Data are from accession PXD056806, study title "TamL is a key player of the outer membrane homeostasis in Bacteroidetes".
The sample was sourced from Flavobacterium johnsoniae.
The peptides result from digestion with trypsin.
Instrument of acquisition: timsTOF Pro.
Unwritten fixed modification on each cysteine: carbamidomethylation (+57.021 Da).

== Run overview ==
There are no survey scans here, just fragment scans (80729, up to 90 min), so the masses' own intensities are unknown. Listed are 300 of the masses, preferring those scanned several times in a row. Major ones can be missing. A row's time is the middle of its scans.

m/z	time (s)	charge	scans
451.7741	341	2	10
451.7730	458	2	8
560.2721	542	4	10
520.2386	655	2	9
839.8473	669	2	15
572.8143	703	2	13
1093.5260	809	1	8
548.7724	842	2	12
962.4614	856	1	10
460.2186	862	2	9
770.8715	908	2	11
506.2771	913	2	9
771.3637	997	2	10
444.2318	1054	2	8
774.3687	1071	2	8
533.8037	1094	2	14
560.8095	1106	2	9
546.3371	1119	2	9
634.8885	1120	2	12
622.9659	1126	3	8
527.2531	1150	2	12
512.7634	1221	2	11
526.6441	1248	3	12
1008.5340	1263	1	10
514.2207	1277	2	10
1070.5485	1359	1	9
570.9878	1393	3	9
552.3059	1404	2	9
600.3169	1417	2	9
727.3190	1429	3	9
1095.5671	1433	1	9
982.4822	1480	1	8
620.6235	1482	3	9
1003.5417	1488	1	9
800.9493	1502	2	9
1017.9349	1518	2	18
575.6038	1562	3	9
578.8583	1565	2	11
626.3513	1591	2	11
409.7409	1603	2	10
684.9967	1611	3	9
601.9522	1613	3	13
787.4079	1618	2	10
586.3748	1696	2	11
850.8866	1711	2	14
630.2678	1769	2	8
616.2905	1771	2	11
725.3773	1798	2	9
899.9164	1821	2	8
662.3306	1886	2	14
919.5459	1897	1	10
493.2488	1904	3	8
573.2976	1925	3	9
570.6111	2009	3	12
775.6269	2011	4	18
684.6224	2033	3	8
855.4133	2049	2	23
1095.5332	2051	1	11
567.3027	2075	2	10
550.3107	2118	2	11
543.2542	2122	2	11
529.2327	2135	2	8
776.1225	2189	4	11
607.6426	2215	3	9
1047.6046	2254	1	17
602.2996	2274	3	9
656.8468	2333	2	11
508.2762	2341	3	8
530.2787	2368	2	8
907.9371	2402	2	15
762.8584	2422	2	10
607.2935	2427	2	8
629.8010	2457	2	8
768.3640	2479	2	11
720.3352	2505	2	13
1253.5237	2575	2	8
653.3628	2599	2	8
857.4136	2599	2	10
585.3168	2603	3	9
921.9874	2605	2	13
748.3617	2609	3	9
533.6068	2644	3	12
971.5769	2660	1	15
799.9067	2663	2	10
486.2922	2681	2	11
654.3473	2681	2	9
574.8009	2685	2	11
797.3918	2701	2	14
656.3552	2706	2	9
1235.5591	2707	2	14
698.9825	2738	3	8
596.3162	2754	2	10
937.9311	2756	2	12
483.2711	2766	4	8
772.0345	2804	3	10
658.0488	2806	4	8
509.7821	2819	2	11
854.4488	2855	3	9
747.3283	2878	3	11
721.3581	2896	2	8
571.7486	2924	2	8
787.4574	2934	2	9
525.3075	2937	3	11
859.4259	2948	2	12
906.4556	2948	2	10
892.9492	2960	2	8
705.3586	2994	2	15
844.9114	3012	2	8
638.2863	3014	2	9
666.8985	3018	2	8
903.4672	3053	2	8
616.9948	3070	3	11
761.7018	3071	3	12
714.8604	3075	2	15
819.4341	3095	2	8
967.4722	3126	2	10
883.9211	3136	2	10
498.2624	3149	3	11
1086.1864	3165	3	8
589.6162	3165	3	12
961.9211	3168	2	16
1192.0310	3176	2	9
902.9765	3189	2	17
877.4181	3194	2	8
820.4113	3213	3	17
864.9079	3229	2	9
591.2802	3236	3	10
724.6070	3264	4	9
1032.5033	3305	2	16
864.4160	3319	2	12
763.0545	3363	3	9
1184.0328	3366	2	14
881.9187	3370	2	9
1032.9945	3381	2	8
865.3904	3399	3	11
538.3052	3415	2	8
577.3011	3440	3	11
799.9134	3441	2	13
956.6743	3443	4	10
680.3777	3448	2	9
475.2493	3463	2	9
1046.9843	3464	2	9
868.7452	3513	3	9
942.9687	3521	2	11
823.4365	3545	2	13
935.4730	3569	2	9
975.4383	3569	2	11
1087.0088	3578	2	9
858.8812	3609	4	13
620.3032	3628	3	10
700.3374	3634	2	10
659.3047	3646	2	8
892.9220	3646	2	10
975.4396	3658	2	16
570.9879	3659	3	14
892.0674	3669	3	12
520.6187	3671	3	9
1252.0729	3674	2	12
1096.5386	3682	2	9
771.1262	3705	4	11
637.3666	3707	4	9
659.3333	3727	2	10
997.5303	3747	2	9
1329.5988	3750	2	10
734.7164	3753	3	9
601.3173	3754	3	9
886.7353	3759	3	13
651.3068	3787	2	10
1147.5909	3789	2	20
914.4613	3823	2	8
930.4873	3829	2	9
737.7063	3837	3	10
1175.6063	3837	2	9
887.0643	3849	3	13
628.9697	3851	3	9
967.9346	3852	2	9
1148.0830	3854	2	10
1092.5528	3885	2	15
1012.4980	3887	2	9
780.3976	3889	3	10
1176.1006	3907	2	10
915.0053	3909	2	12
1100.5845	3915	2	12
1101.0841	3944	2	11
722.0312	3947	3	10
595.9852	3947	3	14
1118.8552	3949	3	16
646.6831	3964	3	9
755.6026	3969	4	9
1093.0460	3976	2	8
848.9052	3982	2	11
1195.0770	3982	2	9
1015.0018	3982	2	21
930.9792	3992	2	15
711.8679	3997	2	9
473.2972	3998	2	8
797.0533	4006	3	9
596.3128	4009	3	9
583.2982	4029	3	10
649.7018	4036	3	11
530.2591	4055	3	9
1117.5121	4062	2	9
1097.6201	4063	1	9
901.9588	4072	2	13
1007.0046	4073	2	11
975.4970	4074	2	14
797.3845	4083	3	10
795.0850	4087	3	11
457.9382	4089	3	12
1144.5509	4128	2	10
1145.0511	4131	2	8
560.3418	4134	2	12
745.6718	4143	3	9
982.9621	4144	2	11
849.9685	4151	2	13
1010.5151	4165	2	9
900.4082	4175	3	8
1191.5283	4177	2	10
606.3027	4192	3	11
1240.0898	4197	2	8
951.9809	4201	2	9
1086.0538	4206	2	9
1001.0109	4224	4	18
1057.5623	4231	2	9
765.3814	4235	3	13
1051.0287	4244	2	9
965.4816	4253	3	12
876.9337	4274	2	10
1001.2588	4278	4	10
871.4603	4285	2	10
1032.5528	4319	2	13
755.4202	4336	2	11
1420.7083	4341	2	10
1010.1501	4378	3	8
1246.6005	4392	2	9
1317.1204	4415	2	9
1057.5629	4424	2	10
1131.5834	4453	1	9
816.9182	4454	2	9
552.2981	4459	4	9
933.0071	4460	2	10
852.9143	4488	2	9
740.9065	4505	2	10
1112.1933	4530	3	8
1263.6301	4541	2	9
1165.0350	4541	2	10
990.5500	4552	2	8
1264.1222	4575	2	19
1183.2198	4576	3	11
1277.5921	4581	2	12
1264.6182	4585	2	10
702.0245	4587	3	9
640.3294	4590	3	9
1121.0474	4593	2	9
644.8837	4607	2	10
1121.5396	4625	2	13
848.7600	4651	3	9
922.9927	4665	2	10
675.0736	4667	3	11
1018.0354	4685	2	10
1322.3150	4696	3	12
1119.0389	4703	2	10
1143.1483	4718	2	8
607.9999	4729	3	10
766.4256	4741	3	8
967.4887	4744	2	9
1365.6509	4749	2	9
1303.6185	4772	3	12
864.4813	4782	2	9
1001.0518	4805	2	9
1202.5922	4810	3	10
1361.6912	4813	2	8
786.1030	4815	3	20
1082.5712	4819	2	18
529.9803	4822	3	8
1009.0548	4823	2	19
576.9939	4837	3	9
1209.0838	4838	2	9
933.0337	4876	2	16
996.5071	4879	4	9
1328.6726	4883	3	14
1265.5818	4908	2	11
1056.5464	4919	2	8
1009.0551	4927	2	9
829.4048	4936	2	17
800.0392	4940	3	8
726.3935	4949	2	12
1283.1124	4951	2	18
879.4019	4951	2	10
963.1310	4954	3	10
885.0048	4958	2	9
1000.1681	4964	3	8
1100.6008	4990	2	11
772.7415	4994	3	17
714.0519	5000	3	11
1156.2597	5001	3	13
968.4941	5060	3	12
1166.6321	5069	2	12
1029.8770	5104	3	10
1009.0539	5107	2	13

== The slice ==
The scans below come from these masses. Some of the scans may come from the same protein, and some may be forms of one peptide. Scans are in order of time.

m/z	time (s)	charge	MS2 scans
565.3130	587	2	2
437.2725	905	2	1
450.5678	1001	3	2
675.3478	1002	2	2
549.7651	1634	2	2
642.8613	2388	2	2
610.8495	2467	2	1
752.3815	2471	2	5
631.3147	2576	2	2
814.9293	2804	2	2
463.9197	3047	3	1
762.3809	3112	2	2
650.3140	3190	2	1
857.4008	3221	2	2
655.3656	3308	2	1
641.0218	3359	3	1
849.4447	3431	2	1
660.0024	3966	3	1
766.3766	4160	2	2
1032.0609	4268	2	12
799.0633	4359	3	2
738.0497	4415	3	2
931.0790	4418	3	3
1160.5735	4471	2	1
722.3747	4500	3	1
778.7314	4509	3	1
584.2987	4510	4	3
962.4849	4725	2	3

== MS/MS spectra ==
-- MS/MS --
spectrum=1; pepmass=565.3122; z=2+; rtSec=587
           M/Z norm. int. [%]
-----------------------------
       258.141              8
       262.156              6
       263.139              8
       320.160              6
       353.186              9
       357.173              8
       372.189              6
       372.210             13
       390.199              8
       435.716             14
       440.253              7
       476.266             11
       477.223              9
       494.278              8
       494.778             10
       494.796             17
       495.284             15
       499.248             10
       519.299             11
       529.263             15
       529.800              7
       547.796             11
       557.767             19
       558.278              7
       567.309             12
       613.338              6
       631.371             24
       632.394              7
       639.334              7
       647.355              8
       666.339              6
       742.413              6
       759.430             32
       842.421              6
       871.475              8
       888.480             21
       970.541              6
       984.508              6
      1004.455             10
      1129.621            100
Annotation: 1129.621 -> prec; 759.430 -> y6; 631.371 -> y5; 888.480 -> y7; 499.248 -> b5; 494.778 -> y8++ iso1; 353.186 -> b4-H2O; 494.278 -> y8++; 390.199 -> y3; 529.800 -> y9++; 742.413 -> y6-NH3; 372.189 -> y3-H2O
Peptide candidates:
- AAVEQLKENK (0.95)
From: Short-chain dehydrogenase/reductase SDR (Fjoh_3826, A5FD86)

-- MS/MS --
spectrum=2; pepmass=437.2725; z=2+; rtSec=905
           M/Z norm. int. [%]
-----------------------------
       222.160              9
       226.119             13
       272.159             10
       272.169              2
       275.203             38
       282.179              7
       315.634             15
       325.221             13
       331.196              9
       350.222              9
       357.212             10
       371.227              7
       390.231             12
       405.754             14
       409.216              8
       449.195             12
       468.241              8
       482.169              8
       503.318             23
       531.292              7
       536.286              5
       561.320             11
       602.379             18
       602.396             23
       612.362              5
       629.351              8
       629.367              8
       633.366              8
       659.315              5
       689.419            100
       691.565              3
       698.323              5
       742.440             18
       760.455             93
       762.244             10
Annotation: 689.419 -> y6; 760.455 -> y7; 275.203 -> y2; 503.318 -> y4; 602.379 -> y5; 742.440 -> y7-H2O; 390.231 -> y3; 272.159 -> b3; 357.212 -> int. LDK; 371.227 -> b4
Peptide candidates:
- LASVLDKK (0.99)
From: GAF domain-containing protein (SAMN05444388_102503, A0A1M5JFY3)

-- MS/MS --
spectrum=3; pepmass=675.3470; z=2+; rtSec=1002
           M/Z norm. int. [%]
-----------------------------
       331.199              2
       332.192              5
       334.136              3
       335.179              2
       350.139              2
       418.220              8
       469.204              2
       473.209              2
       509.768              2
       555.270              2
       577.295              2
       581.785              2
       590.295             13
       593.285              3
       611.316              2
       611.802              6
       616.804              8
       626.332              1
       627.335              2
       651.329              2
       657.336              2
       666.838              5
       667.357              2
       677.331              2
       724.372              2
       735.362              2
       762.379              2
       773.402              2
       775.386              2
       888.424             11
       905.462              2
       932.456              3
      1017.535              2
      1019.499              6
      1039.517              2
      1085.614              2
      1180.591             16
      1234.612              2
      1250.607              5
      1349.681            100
Annotation: 1349.681 -> prec; 590.295 -> y10++; 888.424 -> y8; 616.804 -> y11-H2O++; 1019.499 -> b9; 1250.607 -> y11; 666.838 -> prec-NH3++; 593.285 -> b11-H2O++; 932.456 -> b8; 581.785 -> y10-NH3++; 331.199 -> y3; 577.295 -> b5; 773.402 -> y7; 724.372 -> b6; 626.332 -> y6
Peptide candidates:
- VAYKDFAHSPSK (0.99)
From: UDP-N-acetylmuramate: L-alanyl-gamma-D-glutamyl-meso-diaminopimelate ligase (SAMN05444388_103405, A0A1M5LBA5)

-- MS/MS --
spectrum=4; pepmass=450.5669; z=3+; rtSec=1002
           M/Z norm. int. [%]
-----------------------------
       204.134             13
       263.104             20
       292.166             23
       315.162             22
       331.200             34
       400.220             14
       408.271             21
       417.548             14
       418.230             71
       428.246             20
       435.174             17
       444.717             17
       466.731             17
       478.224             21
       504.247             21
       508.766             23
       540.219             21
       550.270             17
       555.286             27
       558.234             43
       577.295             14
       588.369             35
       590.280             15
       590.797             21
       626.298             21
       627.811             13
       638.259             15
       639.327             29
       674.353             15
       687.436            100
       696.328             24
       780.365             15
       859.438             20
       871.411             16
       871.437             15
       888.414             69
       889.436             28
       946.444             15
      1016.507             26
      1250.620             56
Same neutral mass as scan 3, at another charge and at about the same time. Shared peaks include that scan's b5, y3, y8 and y11.
Annotation: 418.230 -> y4; 888.414 -> y8; 1250.620 -> y11; 331.200 -> y3; 555.286 -> y5; 1016.507 -> y9; 508.766 -> y9++; 550.270 -> b10-NH3++; 466.731 -> b8++; 444.717 -> y8++; 871.411 -> y8-NH3; 577.295 -> b5; 400.220 -> y4-H2O
Peptide candidates:
- VAYKDFAHSPSK (0.99)
From: UDP-N-acetylmuramate: L-alanyl-gamma-D-glutamyl-meso-diaminopimelate ligase (SAMN05444388_103405, A0A1M5LBA5)

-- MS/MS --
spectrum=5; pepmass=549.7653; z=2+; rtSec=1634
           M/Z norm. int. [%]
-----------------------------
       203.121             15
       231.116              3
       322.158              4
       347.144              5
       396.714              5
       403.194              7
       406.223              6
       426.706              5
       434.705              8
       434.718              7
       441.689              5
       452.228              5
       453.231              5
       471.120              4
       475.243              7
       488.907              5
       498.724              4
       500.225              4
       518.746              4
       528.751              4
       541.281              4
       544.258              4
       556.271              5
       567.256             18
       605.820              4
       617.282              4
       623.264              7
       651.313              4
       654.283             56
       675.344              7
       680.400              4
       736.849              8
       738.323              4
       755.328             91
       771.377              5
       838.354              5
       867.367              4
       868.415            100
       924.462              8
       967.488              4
Annotation: 868.415 -> y8; 755.328 -> y7; 654.283 -> y6; 567.256 -> y5; 203.121 -> a2; 434.718 -> y8++; 475.243 -> y9-H2O++; 452.228 -> y4; 967.488 -> y9; 231.116 -> b2
Peptide candidates:
- MVITSDGGYR (0.99)
From: Acetate--CoA ligase (Fjoh_2859, A5FFY2)

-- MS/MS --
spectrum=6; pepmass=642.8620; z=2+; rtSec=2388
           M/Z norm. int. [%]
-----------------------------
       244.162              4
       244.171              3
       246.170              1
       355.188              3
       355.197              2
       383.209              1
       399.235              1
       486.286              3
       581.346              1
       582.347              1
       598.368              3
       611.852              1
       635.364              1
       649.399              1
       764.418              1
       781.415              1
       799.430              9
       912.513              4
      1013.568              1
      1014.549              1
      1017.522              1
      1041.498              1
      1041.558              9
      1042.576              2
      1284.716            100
Annotation: 1284.716 -> prec; 799.430 -> b7; 1041.558 -> b9; 244.162 -> y2; 912.513 -> b8; 355.197 -> y3-H2O; 399.235 -> b3; 1013.568 -> a9; 781.415 -> b7-H2O
Peptide candidates:
- RIEVVSDIEPK (0.90)
From: Glutamine cyclotransferase (Fjoh_4569, A5FB48)

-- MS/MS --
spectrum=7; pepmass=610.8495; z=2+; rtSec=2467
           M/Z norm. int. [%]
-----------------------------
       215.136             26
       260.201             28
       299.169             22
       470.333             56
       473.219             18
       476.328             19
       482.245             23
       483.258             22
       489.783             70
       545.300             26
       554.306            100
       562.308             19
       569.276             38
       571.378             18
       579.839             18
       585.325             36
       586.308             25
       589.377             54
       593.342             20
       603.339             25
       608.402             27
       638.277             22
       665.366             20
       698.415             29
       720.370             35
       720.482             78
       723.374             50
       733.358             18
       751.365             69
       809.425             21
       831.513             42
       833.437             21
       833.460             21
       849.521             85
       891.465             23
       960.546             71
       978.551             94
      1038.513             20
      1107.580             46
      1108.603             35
Annotation: 554.306 -> y9++; 978.551 -> y8; 849.521 -> y7; 720.482 -> y6; 960.546 -> y8-H2O; 489.783 -> y8++; 751.365 -> b6; 470.333 -> y4; 831.513 -> y7-H2O; 260.201 -> y2; 215.136 -> a2; 545.300 -> y9-H2O++; 733.358 -> b6-H2O
Peptide candidates:
- IEEEIHPILK (0.99)
From: GAF domain-containing protein (SAMN05444388_102503, A0A1M5JFY3)

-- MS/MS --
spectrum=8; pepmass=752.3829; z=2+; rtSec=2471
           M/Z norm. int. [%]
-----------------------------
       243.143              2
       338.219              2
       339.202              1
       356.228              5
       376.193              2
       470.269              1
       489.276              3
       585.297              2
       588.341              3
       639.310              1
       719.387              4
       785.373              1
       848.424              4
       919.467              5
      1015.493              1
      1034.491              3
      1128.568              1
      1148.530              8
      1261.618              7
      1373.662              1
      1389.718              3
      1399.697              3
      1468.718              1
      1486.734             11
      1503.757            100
Annotation: 1503.757 -> prec; 1148.530 -> y10; 1261.618 -> y11; 356.228 -> b3; 919.467 -> y8; 719.387 -> y6; 848.424 -> y7; 1389.718 -> y12; 1034.491 -> y9; 489.276 -> y4; 588.341 -> y5; 338.219 -> b3-H2O; 585.297 -> b5; 376.193 -> y3; 243.143 -> b2; 470.269 -> b4; 1128.568 -> b10; 339.202 -> b3-NH3; 639.310 -> b6-NH3; 785.373 -> b7; 1015.493 -> b9
Peptide candidates:
- NKLNDAEMVLSNR (0.99)
From: DUF4266 domain-containing protein (SAMN05444388_1259, A0A1M5W903)

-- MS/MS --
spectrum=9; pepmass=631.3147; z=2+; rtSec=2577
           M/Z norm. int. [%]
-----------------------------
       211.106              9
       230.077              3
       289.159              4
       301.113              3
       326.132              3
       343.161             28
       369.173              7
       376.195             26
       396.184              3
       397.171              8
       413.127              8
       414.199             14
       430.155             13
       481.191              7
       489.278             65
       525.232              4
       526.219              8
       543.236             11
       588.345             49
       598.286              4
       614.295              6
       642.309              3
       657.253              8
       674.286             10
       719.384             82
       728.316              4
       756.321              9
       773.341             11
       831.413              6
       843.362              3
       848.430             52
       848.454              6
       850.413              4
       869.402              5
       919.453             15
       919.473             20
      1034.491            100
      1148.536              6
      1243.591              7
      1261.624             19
Compared with scan 8, this peptide measures about 242.14 Da lighter. The peaks in common include that scan's y3, y4, y5, y6, y7, y8, y9 and y10. Moved by the same mass: scan 8's b5 to 343.161 (b3 here), b7 to 543.236 (b5 here), b9 to 773.341 (b7 here).
Annotation: 1034.491 -> y9; 719.384 -> y6; 489.278 -> y4; 848.430 -> y7; 588.345 -> y5; 343.161 -> b3; 376.195 -> y3; 919.473 -> y8; 1261.624 -> prec; 414.199 -> b4; 430.155 -> int. NDAE; 543.236 -> b5; 773.341 -> b7; 674.286 -> b6; 756.321 -> b7-NH3; 211.106 -> b2-NH3; 526.219 -> b5-NH3; 657.253 -> b6-NH3; 397.171 -> b4-NH3; 1148.536 -> y10; 831.413 -> y7-NH3; 869.402 -> b8-NH3; 525.232 -> b5-H2O; 289.159 -> y2; 230.077 -> int. ND; 301.113 -> int. NDA; 326.132 -> b3-NH3; 396.184 -> b4-H2O
Peptide candidates:
- LNDAEMVLSNR (0.99)
From: DUF4266 domain-containing protein (SAMN05444388_1259, A0A1M5W903)

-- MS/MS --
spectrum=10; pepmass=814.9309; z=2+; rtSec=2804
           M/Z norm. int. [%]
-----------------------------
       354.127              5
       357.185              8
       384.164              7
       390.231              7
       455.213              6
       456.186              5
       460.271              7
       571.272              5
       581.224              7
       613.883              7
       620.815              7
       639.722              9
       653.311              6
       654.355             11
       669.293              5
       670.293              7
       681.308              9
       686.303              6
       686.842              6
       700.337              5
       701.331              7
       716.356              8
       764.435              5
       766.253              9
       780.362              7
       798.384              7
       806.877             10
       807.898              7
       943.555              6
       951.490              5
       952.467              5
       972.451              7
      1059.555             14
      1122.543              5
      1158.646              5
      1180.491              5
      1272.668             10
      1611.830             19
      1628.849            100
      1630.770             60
Annotation: 1272.668 -> y11; 357.185 -> b3; 460.271 -> y4; 620.815 -> b11++; 943.555 -> y8; 686.303 -> b6; 571.272 -> b5; 669.293 -> b6-NH3
Peptide candidates:
- NNKDVDQEIIAIEK (0.90)
From: Anti-sigma-K factor rskA (SAMN05444388_11035, A0A1M6TXM9)

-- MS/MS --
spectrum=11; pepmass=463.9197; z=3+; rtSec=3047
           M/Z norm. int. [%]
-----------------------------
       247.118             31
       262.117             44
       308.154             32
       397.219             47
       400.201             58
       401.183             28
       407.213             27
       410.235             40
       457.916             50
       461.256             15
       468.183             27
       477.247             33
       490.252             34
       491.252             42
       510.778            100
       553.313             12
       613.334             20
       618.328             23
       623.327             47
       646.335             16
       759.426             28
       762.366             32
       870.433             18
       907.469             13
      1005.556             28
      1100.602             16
Annotation: 510.778 -> y8++; 457.916 -> prec-H2O+++; 397.219 -> y6++; 490.252 -> y4; 907.469 -> y7
Peptide candidates:
- QQLLNRFDLDK (0.90)
From: Candidate alpha-glycosyltransferase Glycosyltransferase family 4 (Fjoh_0340, A5FN35)

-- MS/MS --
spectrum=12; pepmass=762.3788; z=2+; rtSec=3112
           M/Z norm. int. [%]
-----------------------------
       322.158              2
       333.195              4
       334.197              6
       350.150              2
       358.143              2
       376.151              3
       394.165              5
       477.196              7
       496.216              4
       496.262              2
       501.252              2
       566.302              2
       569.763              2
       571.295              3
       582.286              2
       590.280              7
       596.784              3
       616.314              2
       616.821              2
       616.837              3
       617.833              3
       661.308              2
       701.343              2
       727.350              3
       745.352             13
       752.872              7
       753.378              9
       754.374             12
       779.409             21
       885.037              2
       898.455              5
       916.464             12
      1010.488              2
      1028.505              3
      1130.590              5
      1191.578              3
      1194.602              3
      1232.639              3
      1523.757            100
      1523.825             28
Annotation: 1523.757 -> prec; 779.409 -> y6; 745.352 -> b6; 916.464 -> y7; 753.378 -> prec-H2O++; 590.280 -> b5-H2O; 477.196 -> b4-H2O; 1130.590 -> y9; 898.455 -> y7-H2O; 394.165 -> b3; 333.195 -> y2; 1191.578 -> b10; 1028.505 -> b9; 376.151 -> b3-H2O; 727.350 -> b6-H2O; 496.262 -> y3; 1010.488 -> b9-H2O
Peptide candidates:
- EYTTIHPSVYWK (0.90)
From: GAF domain-containing protein (SAMN05444388_102503, A0A1M5JFY3)

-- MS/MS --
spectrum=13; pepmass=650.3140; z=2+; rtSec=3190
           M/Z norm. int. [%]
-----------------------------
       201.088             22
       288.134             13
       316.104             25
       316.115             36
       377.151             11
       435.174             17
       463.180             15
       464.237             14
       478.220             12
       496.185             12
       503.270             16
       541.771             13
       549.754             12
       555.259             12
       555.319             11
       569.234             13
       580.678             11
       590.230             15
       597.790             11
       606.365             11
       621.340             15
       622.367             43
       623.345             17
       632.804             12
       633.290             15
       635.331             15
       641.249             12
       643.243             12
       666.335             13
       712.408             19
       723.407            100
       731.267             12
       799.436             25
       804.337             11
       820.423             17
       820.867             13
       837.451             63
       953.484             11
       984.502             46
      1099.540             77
Annotation: 723.407 -> y6; 1099.540 -> y9; 837.451 -> y7; 984.502 -> y8; 622.367 -> y5; 316.115 -> b3; 201.088 -> b2; 820.423 -> y7-NH3; 463.180 -> b4; 541.771 -> y9-NH3++
Peptide candidates:
- AEDFNTNFITK (0.99)
From: adenosine deaminase (Fjoh_3493, A5FE69)

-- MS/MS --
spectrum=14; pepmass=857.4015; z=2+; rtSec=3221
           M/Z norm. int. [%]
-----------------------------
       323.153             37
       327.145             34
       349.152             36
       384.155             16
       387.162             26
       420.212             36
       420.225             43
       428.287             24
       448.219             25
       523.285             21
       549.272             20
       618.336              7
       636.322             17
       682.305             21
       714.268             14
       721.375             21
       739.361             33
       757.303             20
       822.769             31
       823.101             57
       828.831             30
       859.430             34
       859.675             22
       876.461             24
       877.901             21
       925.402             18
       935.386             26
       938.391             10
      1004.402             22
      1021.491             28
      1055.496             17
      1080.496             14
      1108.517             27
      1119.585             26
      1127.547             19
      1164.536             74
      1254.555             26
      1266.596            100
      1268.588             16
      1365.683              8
Annotation: 1266.596 -> y12; 420.225 -> a4; 349.152 -> b3; 1021.491 -> y9; 1108.517 -> y10; 1254.555 -> b12; 448.219 -> b4; 549.272 -> b5
Peptide candidates:
- GYQVTGSDDAIFEPSK (0.90)
From: UDP-N-acetylmuramate: L-alanyl-gamma-D-glutamyl-meso-diaminopimelate ligase (SAMN05444388_103405, A0A1M5LBA5)

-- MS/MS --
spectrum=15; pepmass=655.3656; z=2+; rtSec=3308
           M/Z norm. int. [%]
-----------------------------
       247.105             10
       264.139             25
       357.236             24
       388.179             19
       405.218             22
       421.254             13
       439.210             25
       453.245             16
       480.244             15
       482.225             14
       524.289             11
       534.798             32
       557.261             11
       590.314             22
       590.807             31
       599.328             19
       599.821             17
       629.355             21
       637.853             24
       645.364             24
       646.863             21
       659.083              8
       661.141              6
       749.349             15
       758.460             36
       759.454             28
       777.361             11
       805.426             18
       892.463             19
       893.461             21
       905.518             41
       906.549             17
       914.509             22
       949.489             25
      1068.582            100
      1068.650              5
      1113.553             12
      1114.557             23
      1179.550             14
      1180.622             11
Annotation: 1068.582 -> y8; 905.518 -> y7; 758.460 -> y6; 534.798 -> y8++; 645.364 -> y5; 405.218 -> b3; 590.314 -> y9-NH3++; 646.863 -> prec-NH3++
Peptide candidates:
- IQYFLDNLKR (0.90)
From: Transcriptional regulator, Crp/Fnr family (SAMN05444388_11228, A0A1M5TSP6)

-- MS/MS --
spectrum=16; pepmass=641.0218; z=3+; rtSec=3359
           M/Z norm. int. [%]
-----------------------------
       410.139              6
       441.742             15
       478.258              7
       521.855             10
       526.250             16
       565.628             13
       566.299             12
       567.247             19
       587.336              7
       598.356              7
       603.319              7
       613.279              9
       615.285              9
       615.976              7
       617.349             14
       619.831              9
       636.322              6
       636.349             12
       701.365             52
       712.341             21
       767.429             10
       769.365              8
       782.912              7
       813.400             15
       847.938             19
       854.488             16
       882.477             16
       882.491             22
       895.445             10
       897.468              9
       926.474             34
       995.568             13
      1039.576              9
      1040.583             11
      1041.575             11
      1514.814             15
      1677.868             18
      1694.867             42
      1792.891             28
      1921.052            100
Annotation: 1694.867 -> y14; 926.474 -> y8; 712.341 -> y6; 847.938 -> y14++; 526.250 -> y4; 854.488 -> a7; 882.477 -> b7; 441.742 -> b7++; 813.400 -> y7; 995.568 -> b8; 565.628 -> y14+++; 1040.583 -> y9 iso1; 1039.576 -> y9; 613.279 -> y5; 603.319 -> y15+++
Peptide candidates:
- IINKFEHIITVSEYSK (0.90)
From: Candidate alpha-glycosyltransferase Glycosyltransferase family 4 (Fjoh_0340, A5FN35)
Apparently also in the isolation window: MDYLYDKVETYDKLK [z=3] - 410.139 -> b3; 767.429 -> y6; 1677.868 -> y13; 1792.891 -> y14

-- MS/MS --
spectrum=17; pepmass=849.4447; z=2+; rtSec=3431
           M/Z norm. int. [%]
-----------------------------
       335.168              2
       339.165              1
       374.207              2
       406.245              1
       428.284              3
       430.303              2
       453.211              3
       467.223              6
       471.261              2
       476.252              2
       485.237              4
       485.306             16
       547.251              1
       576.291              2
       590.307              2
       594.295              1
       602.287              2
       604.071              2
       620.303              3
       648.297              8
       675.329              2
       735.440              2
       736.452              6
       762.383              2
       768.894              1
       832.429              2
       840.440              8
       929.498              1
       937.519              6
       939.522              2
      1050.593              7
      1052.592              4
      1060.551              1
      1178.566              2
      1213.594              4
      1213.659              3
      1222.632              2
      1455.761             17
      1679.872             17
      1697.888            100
Annotation: 1697.888 -> prec; 1455.761 -> y13; 485.306 -> y5; 648.297 -> b5; 840.440 -> prec-H2O++; 1050.593 -> y10; 467.223 -> b4-H2O; 937.519 -> y9; 1213.594 -> b10; 485.237 -> b4; 1213.659 -> y11; 620.303 -> a5; 453.211 -> int. ISDH; 428.284 -> y4; 735.440 -> y7; 675.329 -> b12-H2O++; 339.165 -> b3-H2O
Peptide candidates:
- EINQYISDHIGPIAK (0.99)
From: Acetate--CoA ligase (Fjoh_2859, A5FFY2)

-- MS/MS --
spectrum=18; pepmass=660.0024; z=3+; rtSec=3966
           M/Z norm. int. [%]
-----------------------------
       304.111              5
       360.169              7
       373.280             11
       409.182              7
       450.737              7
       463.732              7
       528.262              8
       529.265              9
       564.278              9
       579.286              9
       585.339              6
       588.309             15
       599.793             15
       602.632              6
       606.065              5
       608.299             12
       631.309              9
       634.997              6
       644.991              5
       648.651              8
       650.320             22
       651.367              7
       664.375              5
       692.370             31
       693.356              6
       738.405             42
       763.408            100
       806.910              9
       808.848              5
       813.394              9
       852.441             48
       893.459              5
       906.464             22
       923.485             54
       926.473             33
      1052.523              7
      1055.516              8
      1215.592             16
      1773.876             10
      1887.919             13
Annotation: 763.408 -> b8; 923.485 -> y8; 852.441 -> y7; 738.405 -> y6; 926.473 -> b9; 692.370 -> b7; 906.464 -> y8-NH3; 1215.592 -> y10; 599.793 -> y10-NH3++; 608.299 -> y10++; 373.280 -> y3; 579.286 -> b6; 1055.516 -> b10; 528.262 -> b10++; 1052.523 -> y9; 463.732 -> b9++; 409.182 -> int. HGVD; 651.367 -> y5; 664.375 -> a7
Peptide candidates:
- IGHGVDIAYEANSYDLLK (0.99)
From: adenosine deaminase (Fjoh_3493, A5FE69)

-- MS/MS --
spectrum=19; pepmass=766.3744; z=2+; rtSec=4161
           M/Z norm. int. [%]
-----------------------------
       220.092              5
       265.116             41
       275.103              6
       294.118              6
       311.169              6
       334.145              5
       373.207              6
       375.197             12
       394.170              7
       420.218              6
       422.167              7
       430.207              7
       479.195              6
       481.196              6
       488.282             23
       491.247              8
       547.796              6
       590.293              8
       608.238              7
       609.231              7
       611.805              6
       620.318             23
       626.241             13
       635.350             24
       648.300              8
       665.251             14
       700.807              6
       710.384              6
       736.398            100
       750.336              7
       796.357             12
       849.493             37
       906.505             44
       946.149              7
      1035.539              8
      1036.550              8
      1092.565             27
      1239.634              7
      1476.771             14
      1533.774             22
Annotation: 736.398 -> y6; 906.505 -> y8; 265.116 -> a2; 849.493 -> y7; 1092.565 -> y10; 635.350 -> y5; 620.318 -> y11++; 488.282 -> y4; 665.251 -> b6-H2O; 626.241 -> b5; 375.197 -> y3; 796.357 -> b7; 1036.550 -> y9 iso1; 1035.539 -> y9; 422.167 -> b3-H2O; 1239.634 -> y11; 608.238 -> b5-H2O; 479.195 -> b4-H2O; 611.805 -> y11-NH3++; 275.103 -> b2-H2O
Peptide candidates:
- EYFGEGITFINNK (0.99)
From: Glutamine cyclotransferase (Fjoh_4569, A5FB48)

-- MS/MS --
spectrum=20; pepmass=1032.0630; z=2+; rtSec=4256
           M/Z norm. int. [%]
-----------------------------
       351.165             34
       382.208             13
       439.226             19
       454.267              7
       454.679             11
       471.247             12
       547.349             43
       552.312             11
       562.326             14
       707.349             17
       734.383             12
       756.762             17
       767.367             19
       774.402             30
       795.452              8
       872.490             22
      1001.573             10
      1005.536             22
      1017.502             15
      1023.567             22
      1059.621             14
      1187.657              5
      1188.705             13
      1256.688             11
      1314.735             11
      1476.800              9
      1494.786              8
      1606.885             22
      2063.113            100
Annotation: none made
Peptide candidates: not identified

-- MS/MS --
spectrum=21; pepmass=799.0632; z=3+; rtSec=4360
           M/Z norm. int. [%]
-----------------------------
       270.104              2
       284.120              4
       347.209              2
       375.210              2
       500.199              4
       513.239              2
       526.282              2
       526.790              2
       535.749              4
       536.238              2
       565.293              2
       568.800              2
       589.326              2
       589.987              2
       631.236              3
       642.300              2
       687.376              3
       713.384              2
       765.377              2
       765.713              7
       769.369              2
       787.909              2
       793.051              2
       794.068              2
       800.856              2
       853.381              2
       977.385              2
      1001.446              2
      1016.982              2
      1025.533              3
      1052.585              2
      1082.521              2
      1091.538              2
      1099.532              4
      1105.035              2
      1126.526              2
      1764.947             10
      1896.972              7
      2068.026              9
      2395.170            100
Annotation: 2395.170 -> prec; 1764.947 -> y17; 2068.026 -> y20; 500.199 -> b5; 631.236 -> b6; 687.376 -> y7; 526.282 -> y10++; 793.051 -> prec-H2O+++; 765.377 -> y22+++; 1016.982 -> b19-NH3++; 713.384 -> y14++
Peptide candidates:
- TPEGDMPIEVFGAHNLNNLAGAK (0.90)
From: UDP-N-acetylmuramate: L-alanyl-gamma-D-glutamyl-meso-diaminopimelate ligase (SAMN05444388_103405, A0A1M5LBA5)

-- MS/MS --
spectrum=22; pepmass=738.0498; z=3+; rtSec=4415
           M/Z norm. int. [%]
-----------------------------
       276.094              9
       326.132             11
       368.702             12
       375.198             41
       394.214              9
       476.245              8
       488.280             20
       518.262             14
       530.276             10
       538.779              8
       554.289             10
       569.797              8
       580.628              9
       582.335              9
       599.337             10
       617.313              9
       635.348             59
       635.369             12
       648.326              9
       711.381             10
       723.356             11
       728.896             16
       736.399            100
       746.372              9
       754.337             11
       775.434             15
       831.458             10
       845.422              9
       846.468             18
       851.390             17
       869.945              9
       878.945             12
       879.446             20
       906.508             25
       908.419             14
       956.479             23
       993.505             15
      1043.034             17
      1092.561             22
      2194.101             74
Compared with scan 19, this peptide measures about 680.39 Da heavier. Recurring here: that scan's y3, y4, y5, y6, y8 and y10.
Annotation: 736.399 -> y6; 635.348 -> y5; 375.198 -> y3; 906.508 -> y8; 956.479 -> b8-NH3; 1092.561 -> y10; 879.446 -> y15++ iso1; 488.280 -> y4; 518.262 -> int. PKEY; 878.945 -> y15++; 368.702 -> y6++; 326.132 -> b3-NH3; 831.458 -> y7-H2O; 869.945 -> y15-H2O++
Peptide candidates:
- QVDLPKEYFGEGITFINNK (0.90)
From: Glutamine cyclotransferase (Fjoh_4569, A5FB48)

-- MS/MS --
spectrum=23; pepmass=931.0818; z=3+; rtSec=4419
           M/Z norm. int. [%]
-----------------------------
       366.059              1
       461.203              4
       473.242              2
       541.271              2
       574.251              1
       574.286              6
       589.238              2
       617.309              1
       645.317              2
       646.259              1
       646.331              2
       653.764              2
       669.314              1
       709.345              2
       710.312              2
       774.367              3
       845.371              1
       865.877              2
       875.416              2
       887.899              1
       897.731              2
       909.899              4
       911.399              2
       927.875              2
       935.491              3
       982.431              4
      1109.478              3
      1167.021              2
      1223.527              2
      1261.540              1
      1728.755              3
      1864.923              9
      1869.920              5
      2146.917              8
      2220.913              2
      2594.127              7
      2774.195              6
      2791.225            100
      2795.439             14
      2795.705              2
Annotation: 2791.225 -> prec; 2146.917 -> y18; 574.286 -> b5; 461.203 -> b4; 982.431 -> y8; 774.367 -> b7; 1109.478 -> y19++; 645.317 -> b6; 1223.527 -> y21++; 845.371 -> y7
Peptide candidates:
- TPFDLAECENELIGGYHTEYSSMK (0.90)
From: NADH-quinone oxidoreductase subunit H (nuoH, A5FKK0)

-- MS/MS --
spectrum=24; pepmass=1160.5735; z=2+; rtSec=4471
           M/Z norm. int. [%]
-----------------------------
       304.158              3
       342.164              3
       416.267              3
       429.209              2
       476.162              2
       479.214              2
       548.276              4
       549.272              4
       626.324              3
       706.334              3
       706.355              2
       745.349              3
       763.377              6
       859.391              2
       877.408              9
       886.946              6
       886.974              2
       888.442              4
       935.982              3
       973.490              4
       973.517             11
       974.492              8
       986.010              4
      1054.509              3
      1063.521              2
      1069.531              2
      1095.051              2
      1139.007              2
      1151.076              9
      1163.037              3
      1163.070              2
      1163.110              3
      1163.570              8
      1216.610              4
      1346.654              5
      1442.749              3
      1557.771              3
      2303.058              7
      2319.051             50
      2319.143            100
Annotation: 2319.143 -> prec; 973.517 -> y9; 877.408 -> b9; 1151.076 -> prec-H2O++; 763.377 -> b8; 1346.654 -> b13; 548.276 -> b5; 1442.749 -> y13; 935.982 -> y18++; 706.334 -> b7; 745.349 -> b8-H2O; 1069.531 -> b11-H2O; 706.355 -> y6; 859.391 -> b9-H2O
Peptide candidates:
- GYEVVGTGNPIQMPIGPDVYGR picked at isotope +1 (0.90)
From: ATP synthase subunit beta (atpD, A5FLS1)

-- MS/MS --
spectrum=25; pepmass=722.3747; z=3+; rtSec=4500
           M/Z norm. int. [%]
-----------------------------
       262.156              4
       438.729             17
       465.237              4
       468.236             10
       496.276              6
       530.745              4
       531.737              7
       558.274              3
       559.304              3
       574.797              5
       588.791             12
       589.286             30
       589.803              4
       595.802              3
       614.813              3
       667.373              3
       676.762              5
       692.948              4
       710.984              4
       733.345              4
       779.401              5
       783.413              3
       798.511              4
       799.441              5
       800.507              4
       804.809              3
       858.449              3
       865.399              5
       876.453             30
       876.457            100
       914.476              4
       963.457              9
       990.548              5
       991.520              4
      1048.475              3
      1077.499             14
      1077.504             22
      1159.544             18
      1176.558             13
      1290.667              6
Annotation: 876.457 -> y8; 1077.504 -> b9; 1159.544 -> b10-NH3; 438.729 -> y8++; 1176.558 -> b10; 588.791 -> b10++; 963.457 -> b8; 779.401 -> y7; 733.345 -> b6; 465.237 -> y4; 530.745 -> b9-NH3++; 858.449 -> y8-H2O
Peptide candidates:
- FDLDKNMVNVIPNSIGFNK (0.90)
From: Candidate alpha-glycosyltransferase Glycosyltransferase family 4 (Fjoh_0340, A5FN35)

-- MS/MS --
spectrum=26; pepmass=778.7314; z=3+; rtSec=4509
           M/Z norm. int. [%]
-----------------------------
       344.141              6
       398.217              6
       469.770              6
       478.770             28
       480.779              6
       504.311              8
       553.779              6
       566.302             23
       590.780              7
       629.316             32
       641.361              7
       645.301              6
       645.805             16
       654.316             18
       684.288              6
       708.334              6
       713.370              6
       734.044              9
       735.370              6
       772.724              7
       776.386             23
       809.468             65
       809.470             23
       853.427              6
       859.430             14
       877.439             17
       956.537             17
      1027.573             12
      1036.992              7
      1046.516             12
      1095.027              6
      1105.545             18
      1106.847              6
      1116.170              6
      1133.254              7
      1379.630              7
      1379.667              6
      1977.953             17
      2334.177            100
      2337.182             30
Annotation: 2334.177 -> prec; 809.468 -> y7; 629.316 -> b6; 478.770 -> y8++; 776.386 -> b7; 1105.545 -> b10; 654.316 -> b12++; 956.537 -> y8; 877.439 -> b8; 1977.953 -> b18; 645.805 -> b12-NH3++; 859.430 -> b8-H2O; 1027.573 -> y9; 504.311 -> y4; 772.724 -> prec-H2O+++; 1036.992 -> b19-H2O++; 645.301 -> b12-H2O++; 398.217 -> int. HFL; 1095.027 -> y20-NH3++; 853.427 -> y15++
Peptide candidates:
- KGENSLFTIDDSAFPAHFLPK (0.90)
From: Glutamine cyclotransferase (Fjoh_4569, A5FB48)

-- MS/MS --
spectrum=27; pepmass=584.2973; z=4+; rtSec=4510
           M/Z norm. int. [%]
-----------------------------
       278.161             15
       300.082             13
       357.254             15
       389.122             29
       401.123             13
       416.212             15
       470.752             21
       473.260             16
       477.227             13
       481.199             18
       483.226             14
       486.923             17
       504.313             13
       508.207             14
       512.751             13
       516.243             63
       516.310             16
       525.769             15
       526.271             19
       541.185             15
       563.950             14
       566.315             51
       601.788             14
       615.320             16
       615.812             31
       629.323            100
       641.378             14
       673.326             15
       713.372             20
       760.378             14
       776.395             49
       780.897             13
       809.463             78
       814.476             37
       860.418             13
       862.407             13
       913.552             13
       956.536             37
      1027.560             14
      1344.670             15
The same neutral mass as scan 26, in a different charge state and at about the same time. Recurring here: that scan's b6, b7, y4, y7, y8 and y9.
Annotation: 629.323 -> b6; 809.463 -> y7; 516.243 -> b5; 776.395 -> b7; 956.536 -> y8; 615.320 -> y11++; 357.254 -> y3; 1344.670 -> y12; 601.788 -> b11-H2O++; 641.378 -> y5; 1027.560 -> y9; 504.313 -> y4; 860.418 -> b8-NH3
Peptide candidates:
- KGENSLFTIDDSAFPAHFLPK (0.99)
From: Glutamine cyclotransferase (Fjoh_4569, A5FB48)

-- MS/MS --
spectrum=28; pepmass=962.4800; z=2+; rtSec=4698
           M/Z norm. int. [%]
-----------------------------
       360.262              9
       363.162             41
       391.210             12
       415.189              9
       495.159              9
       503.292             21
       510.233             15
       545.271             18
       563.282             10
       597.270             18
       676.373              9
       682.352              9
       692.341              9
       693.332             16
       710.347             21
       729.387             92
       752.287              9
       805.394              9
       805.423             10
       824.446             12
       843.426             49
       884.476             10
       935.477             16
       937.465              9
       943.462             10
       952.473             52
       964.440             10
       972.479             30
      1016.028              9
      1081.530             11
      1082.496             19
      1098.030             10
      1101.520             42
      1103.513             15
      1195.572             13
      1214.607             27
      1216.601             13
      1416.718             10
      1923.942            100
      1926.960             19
Annotation: 1923.942 -> prec; 729.387 -> y6; 952.473 -> b8; 843.426 -> y7; 1101.520 -> y9; 363.162 -> b3; 972.479 -> y8; 1214.607 -> y10; 503.292 -> y4; 710.347 -> b6; 597.270 -> b5; 693.332 -> b6-NH3; 510.233 -> b4; 1195.572 -> b10; 1081.530 -> b9; 805.423 -> b7-H2O; 692.341 -> b6-H2O; 682.352 -> a6
Peptide candidates:
- TNFFSLLEENPEIQSR (0.99)
From: Transcriptional regulator, Crp/Fnr family (SAMN05444388_11228, A0A1M5TSP6)

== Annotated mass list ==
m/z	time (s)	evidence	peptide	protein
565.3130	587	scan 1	AAVEQLKENK	Short-chain dehydrogenase/reductase SDR (A5FD86)
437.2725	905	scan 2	LASVLDKK	GAF domain-containing protein (A0A1M5JFY3)
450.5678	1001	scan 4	VAYKDFAHSPSK	UDP-N-acetylmuramate: L-alanyl-gamma-D-glutamyl-meso-diaminopimelate ligase (A0A1M5LBA5)
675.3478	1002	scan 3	VAYKDFAHSPSK	UDP-N-acetylmuramate: L-alanyl-gamma-D-glutamyl-meso-diaminopimelate ligase (A0A1M5LBA5)
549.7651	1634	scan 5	MVITSDGGYR	Acetate--CoA ligase (A5FFY2)
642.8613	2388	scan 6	RIEVVSDIEPK	Glutamine cyclotransferase (A5FB48)
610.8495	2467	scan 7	IEEEIHPILK	GAF domain-containing protein (A0A1M5JFY3)
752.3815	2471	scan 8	NKLNDAEMVLSNR	DUF4266 domain-containing protein (A0A1M5W903)
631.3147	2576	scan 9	LNDAEMVLSNR	DUF4266 domain-containing protein (A0A1M5W903)
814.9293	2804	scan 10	NNKDVDQEIIAIEK	Anti-sigma-K factor rskA (A0A1M6TXM9)
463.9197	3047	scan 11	QQLLNRFDLDK	Candidate alpha-glycosyltransferase Glycosyltransferase family 4 (A5FN35)
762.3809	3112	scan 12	EYTTIHPSVYWK	GAF domain-containing protein (A0A1M5JFY3)
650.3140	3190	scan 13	AEDFNTNFITK	adenosine deaminase (A5FE69)
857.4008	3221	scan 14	GYQVTGSDDAIFEPSK	UDP-N-acetylmuramate: L-alanyl-gamma-D-glutamyl-meso-diaminopimelate ligase (A0A1M5LBA5)
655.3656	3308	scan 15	IQYFLDNLKR	Transcriptional regulator, Crp/Fnr family (A0A1M5TSP6)
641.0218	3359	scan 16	IINKFEHIITVSEYSK	Candidate alpha-glycosyltransferase Glycosyltransferase family 4 (A5FN35)
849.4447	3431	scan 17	EINQYISDHIGPIAK	Acetate--CoA ligase (A5FFY2)
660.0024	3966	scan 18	IGHGVDIAYEANSYDLLK	adenosine deaminase (A5FE69)
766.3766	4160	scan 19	EYFGEGITFINNK	Glutamine cyclotransferase (A5FB48)
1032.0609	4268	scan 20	unlabelled	-
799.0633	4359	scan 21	TPEGDMPIEVFGAHNLNNLAGAK	UDP-N-acetylmuramate: L-alanyl-gamma-D-glutamyl-meso-diaminopimelate ligase (A0A1M5LBA5)
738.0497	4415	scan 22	QVDLPKEYFGEGITFINNK	Glutamine cyclotransferase (A5FB48)
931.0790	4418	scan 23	TPFDLAECENELIGGYHTEYSSMK	nuoH
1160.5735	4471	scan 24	GYEVVGTGNPIQMPIGPDVYGR picked at isotope +1	atpD
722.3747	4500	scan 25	FDLDKNMVNVIPNSIGFNK	Candidate alpha-glycosyltransferase Glycosyltransferase family 4 (A5FN35)
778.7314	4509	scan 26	KGENSLFTIDDSAFPAHFLPK	Glutamine cyclotransferase (A5FB48)
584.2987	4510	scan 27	KGENSLFTIDDSAFPAHFLPK	Glutamine cyclotransferase (A5FB48)
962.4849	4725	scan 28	TNFFSLLEENPEIQSR	Transcriptional regulator, Crp/Fnr family (A0A1M5TSP6)

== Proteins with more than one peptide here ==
- Scans 2, 7 and 12: 3 peptides of GAF domain-containing protein (SAMN05444388_102503, A0A1M5JFY3). These scans cover residues 411-422, 527-536 and 580-587 of its 789 residues.
- Scans 3, 4, 14 and 21: 3 peptides of UDP-N-acetylmuramate: L-alanyl-gamma-D-glutamyl-meso-diaminopimelate ligase (SAMN05444388_103405, A0A1M5LBA5). These scans cover residues 24-39, 259-281 and 318-329 of its 451 residues.
- Scans 5 and 17: 2 peptides of Acetate--CoA ligase (Fjoh_2859, A5FFY2). These scans cover residues 170-179 and 567-581 of its 636 residues.
- Scans 6, 19, 22, 26 and 27: 4 peptides of Glutamine cyclotransferase (Fjoh_4569, A5FB48). These scans cover residues 24-44, 110-120 and 173-191 of its 349 residues.
- Scans 8 and 9: 2 peptides of DUF4266 domain-containing protein (SAMN05444388_1259, A0A1M5W903). These scans cover residues 29-41 of its 72 residues.
- Scans 11, 16 and 25: 3 peptides of Candidate alpha-glycosyltransferase Glycosyltransferase family 4 (Fjoh_0340, A5FN35). These scans cover residues 133-173 of its 366 residues.
- Scans 13 and 18: 2 peptides of adenosine deaminase (Fjoh_3493, A5FE69). These scans cover residues 216-226 and 342-359 of its 471 residues.
- Scans 15 and 28: 2 peptides of Transcriptional regulator, Crp/Fnr family (SAMN05444388_11228, A0A1M5TSP6). These scans cover residues 94-109 and 137-146 of its 198 residues.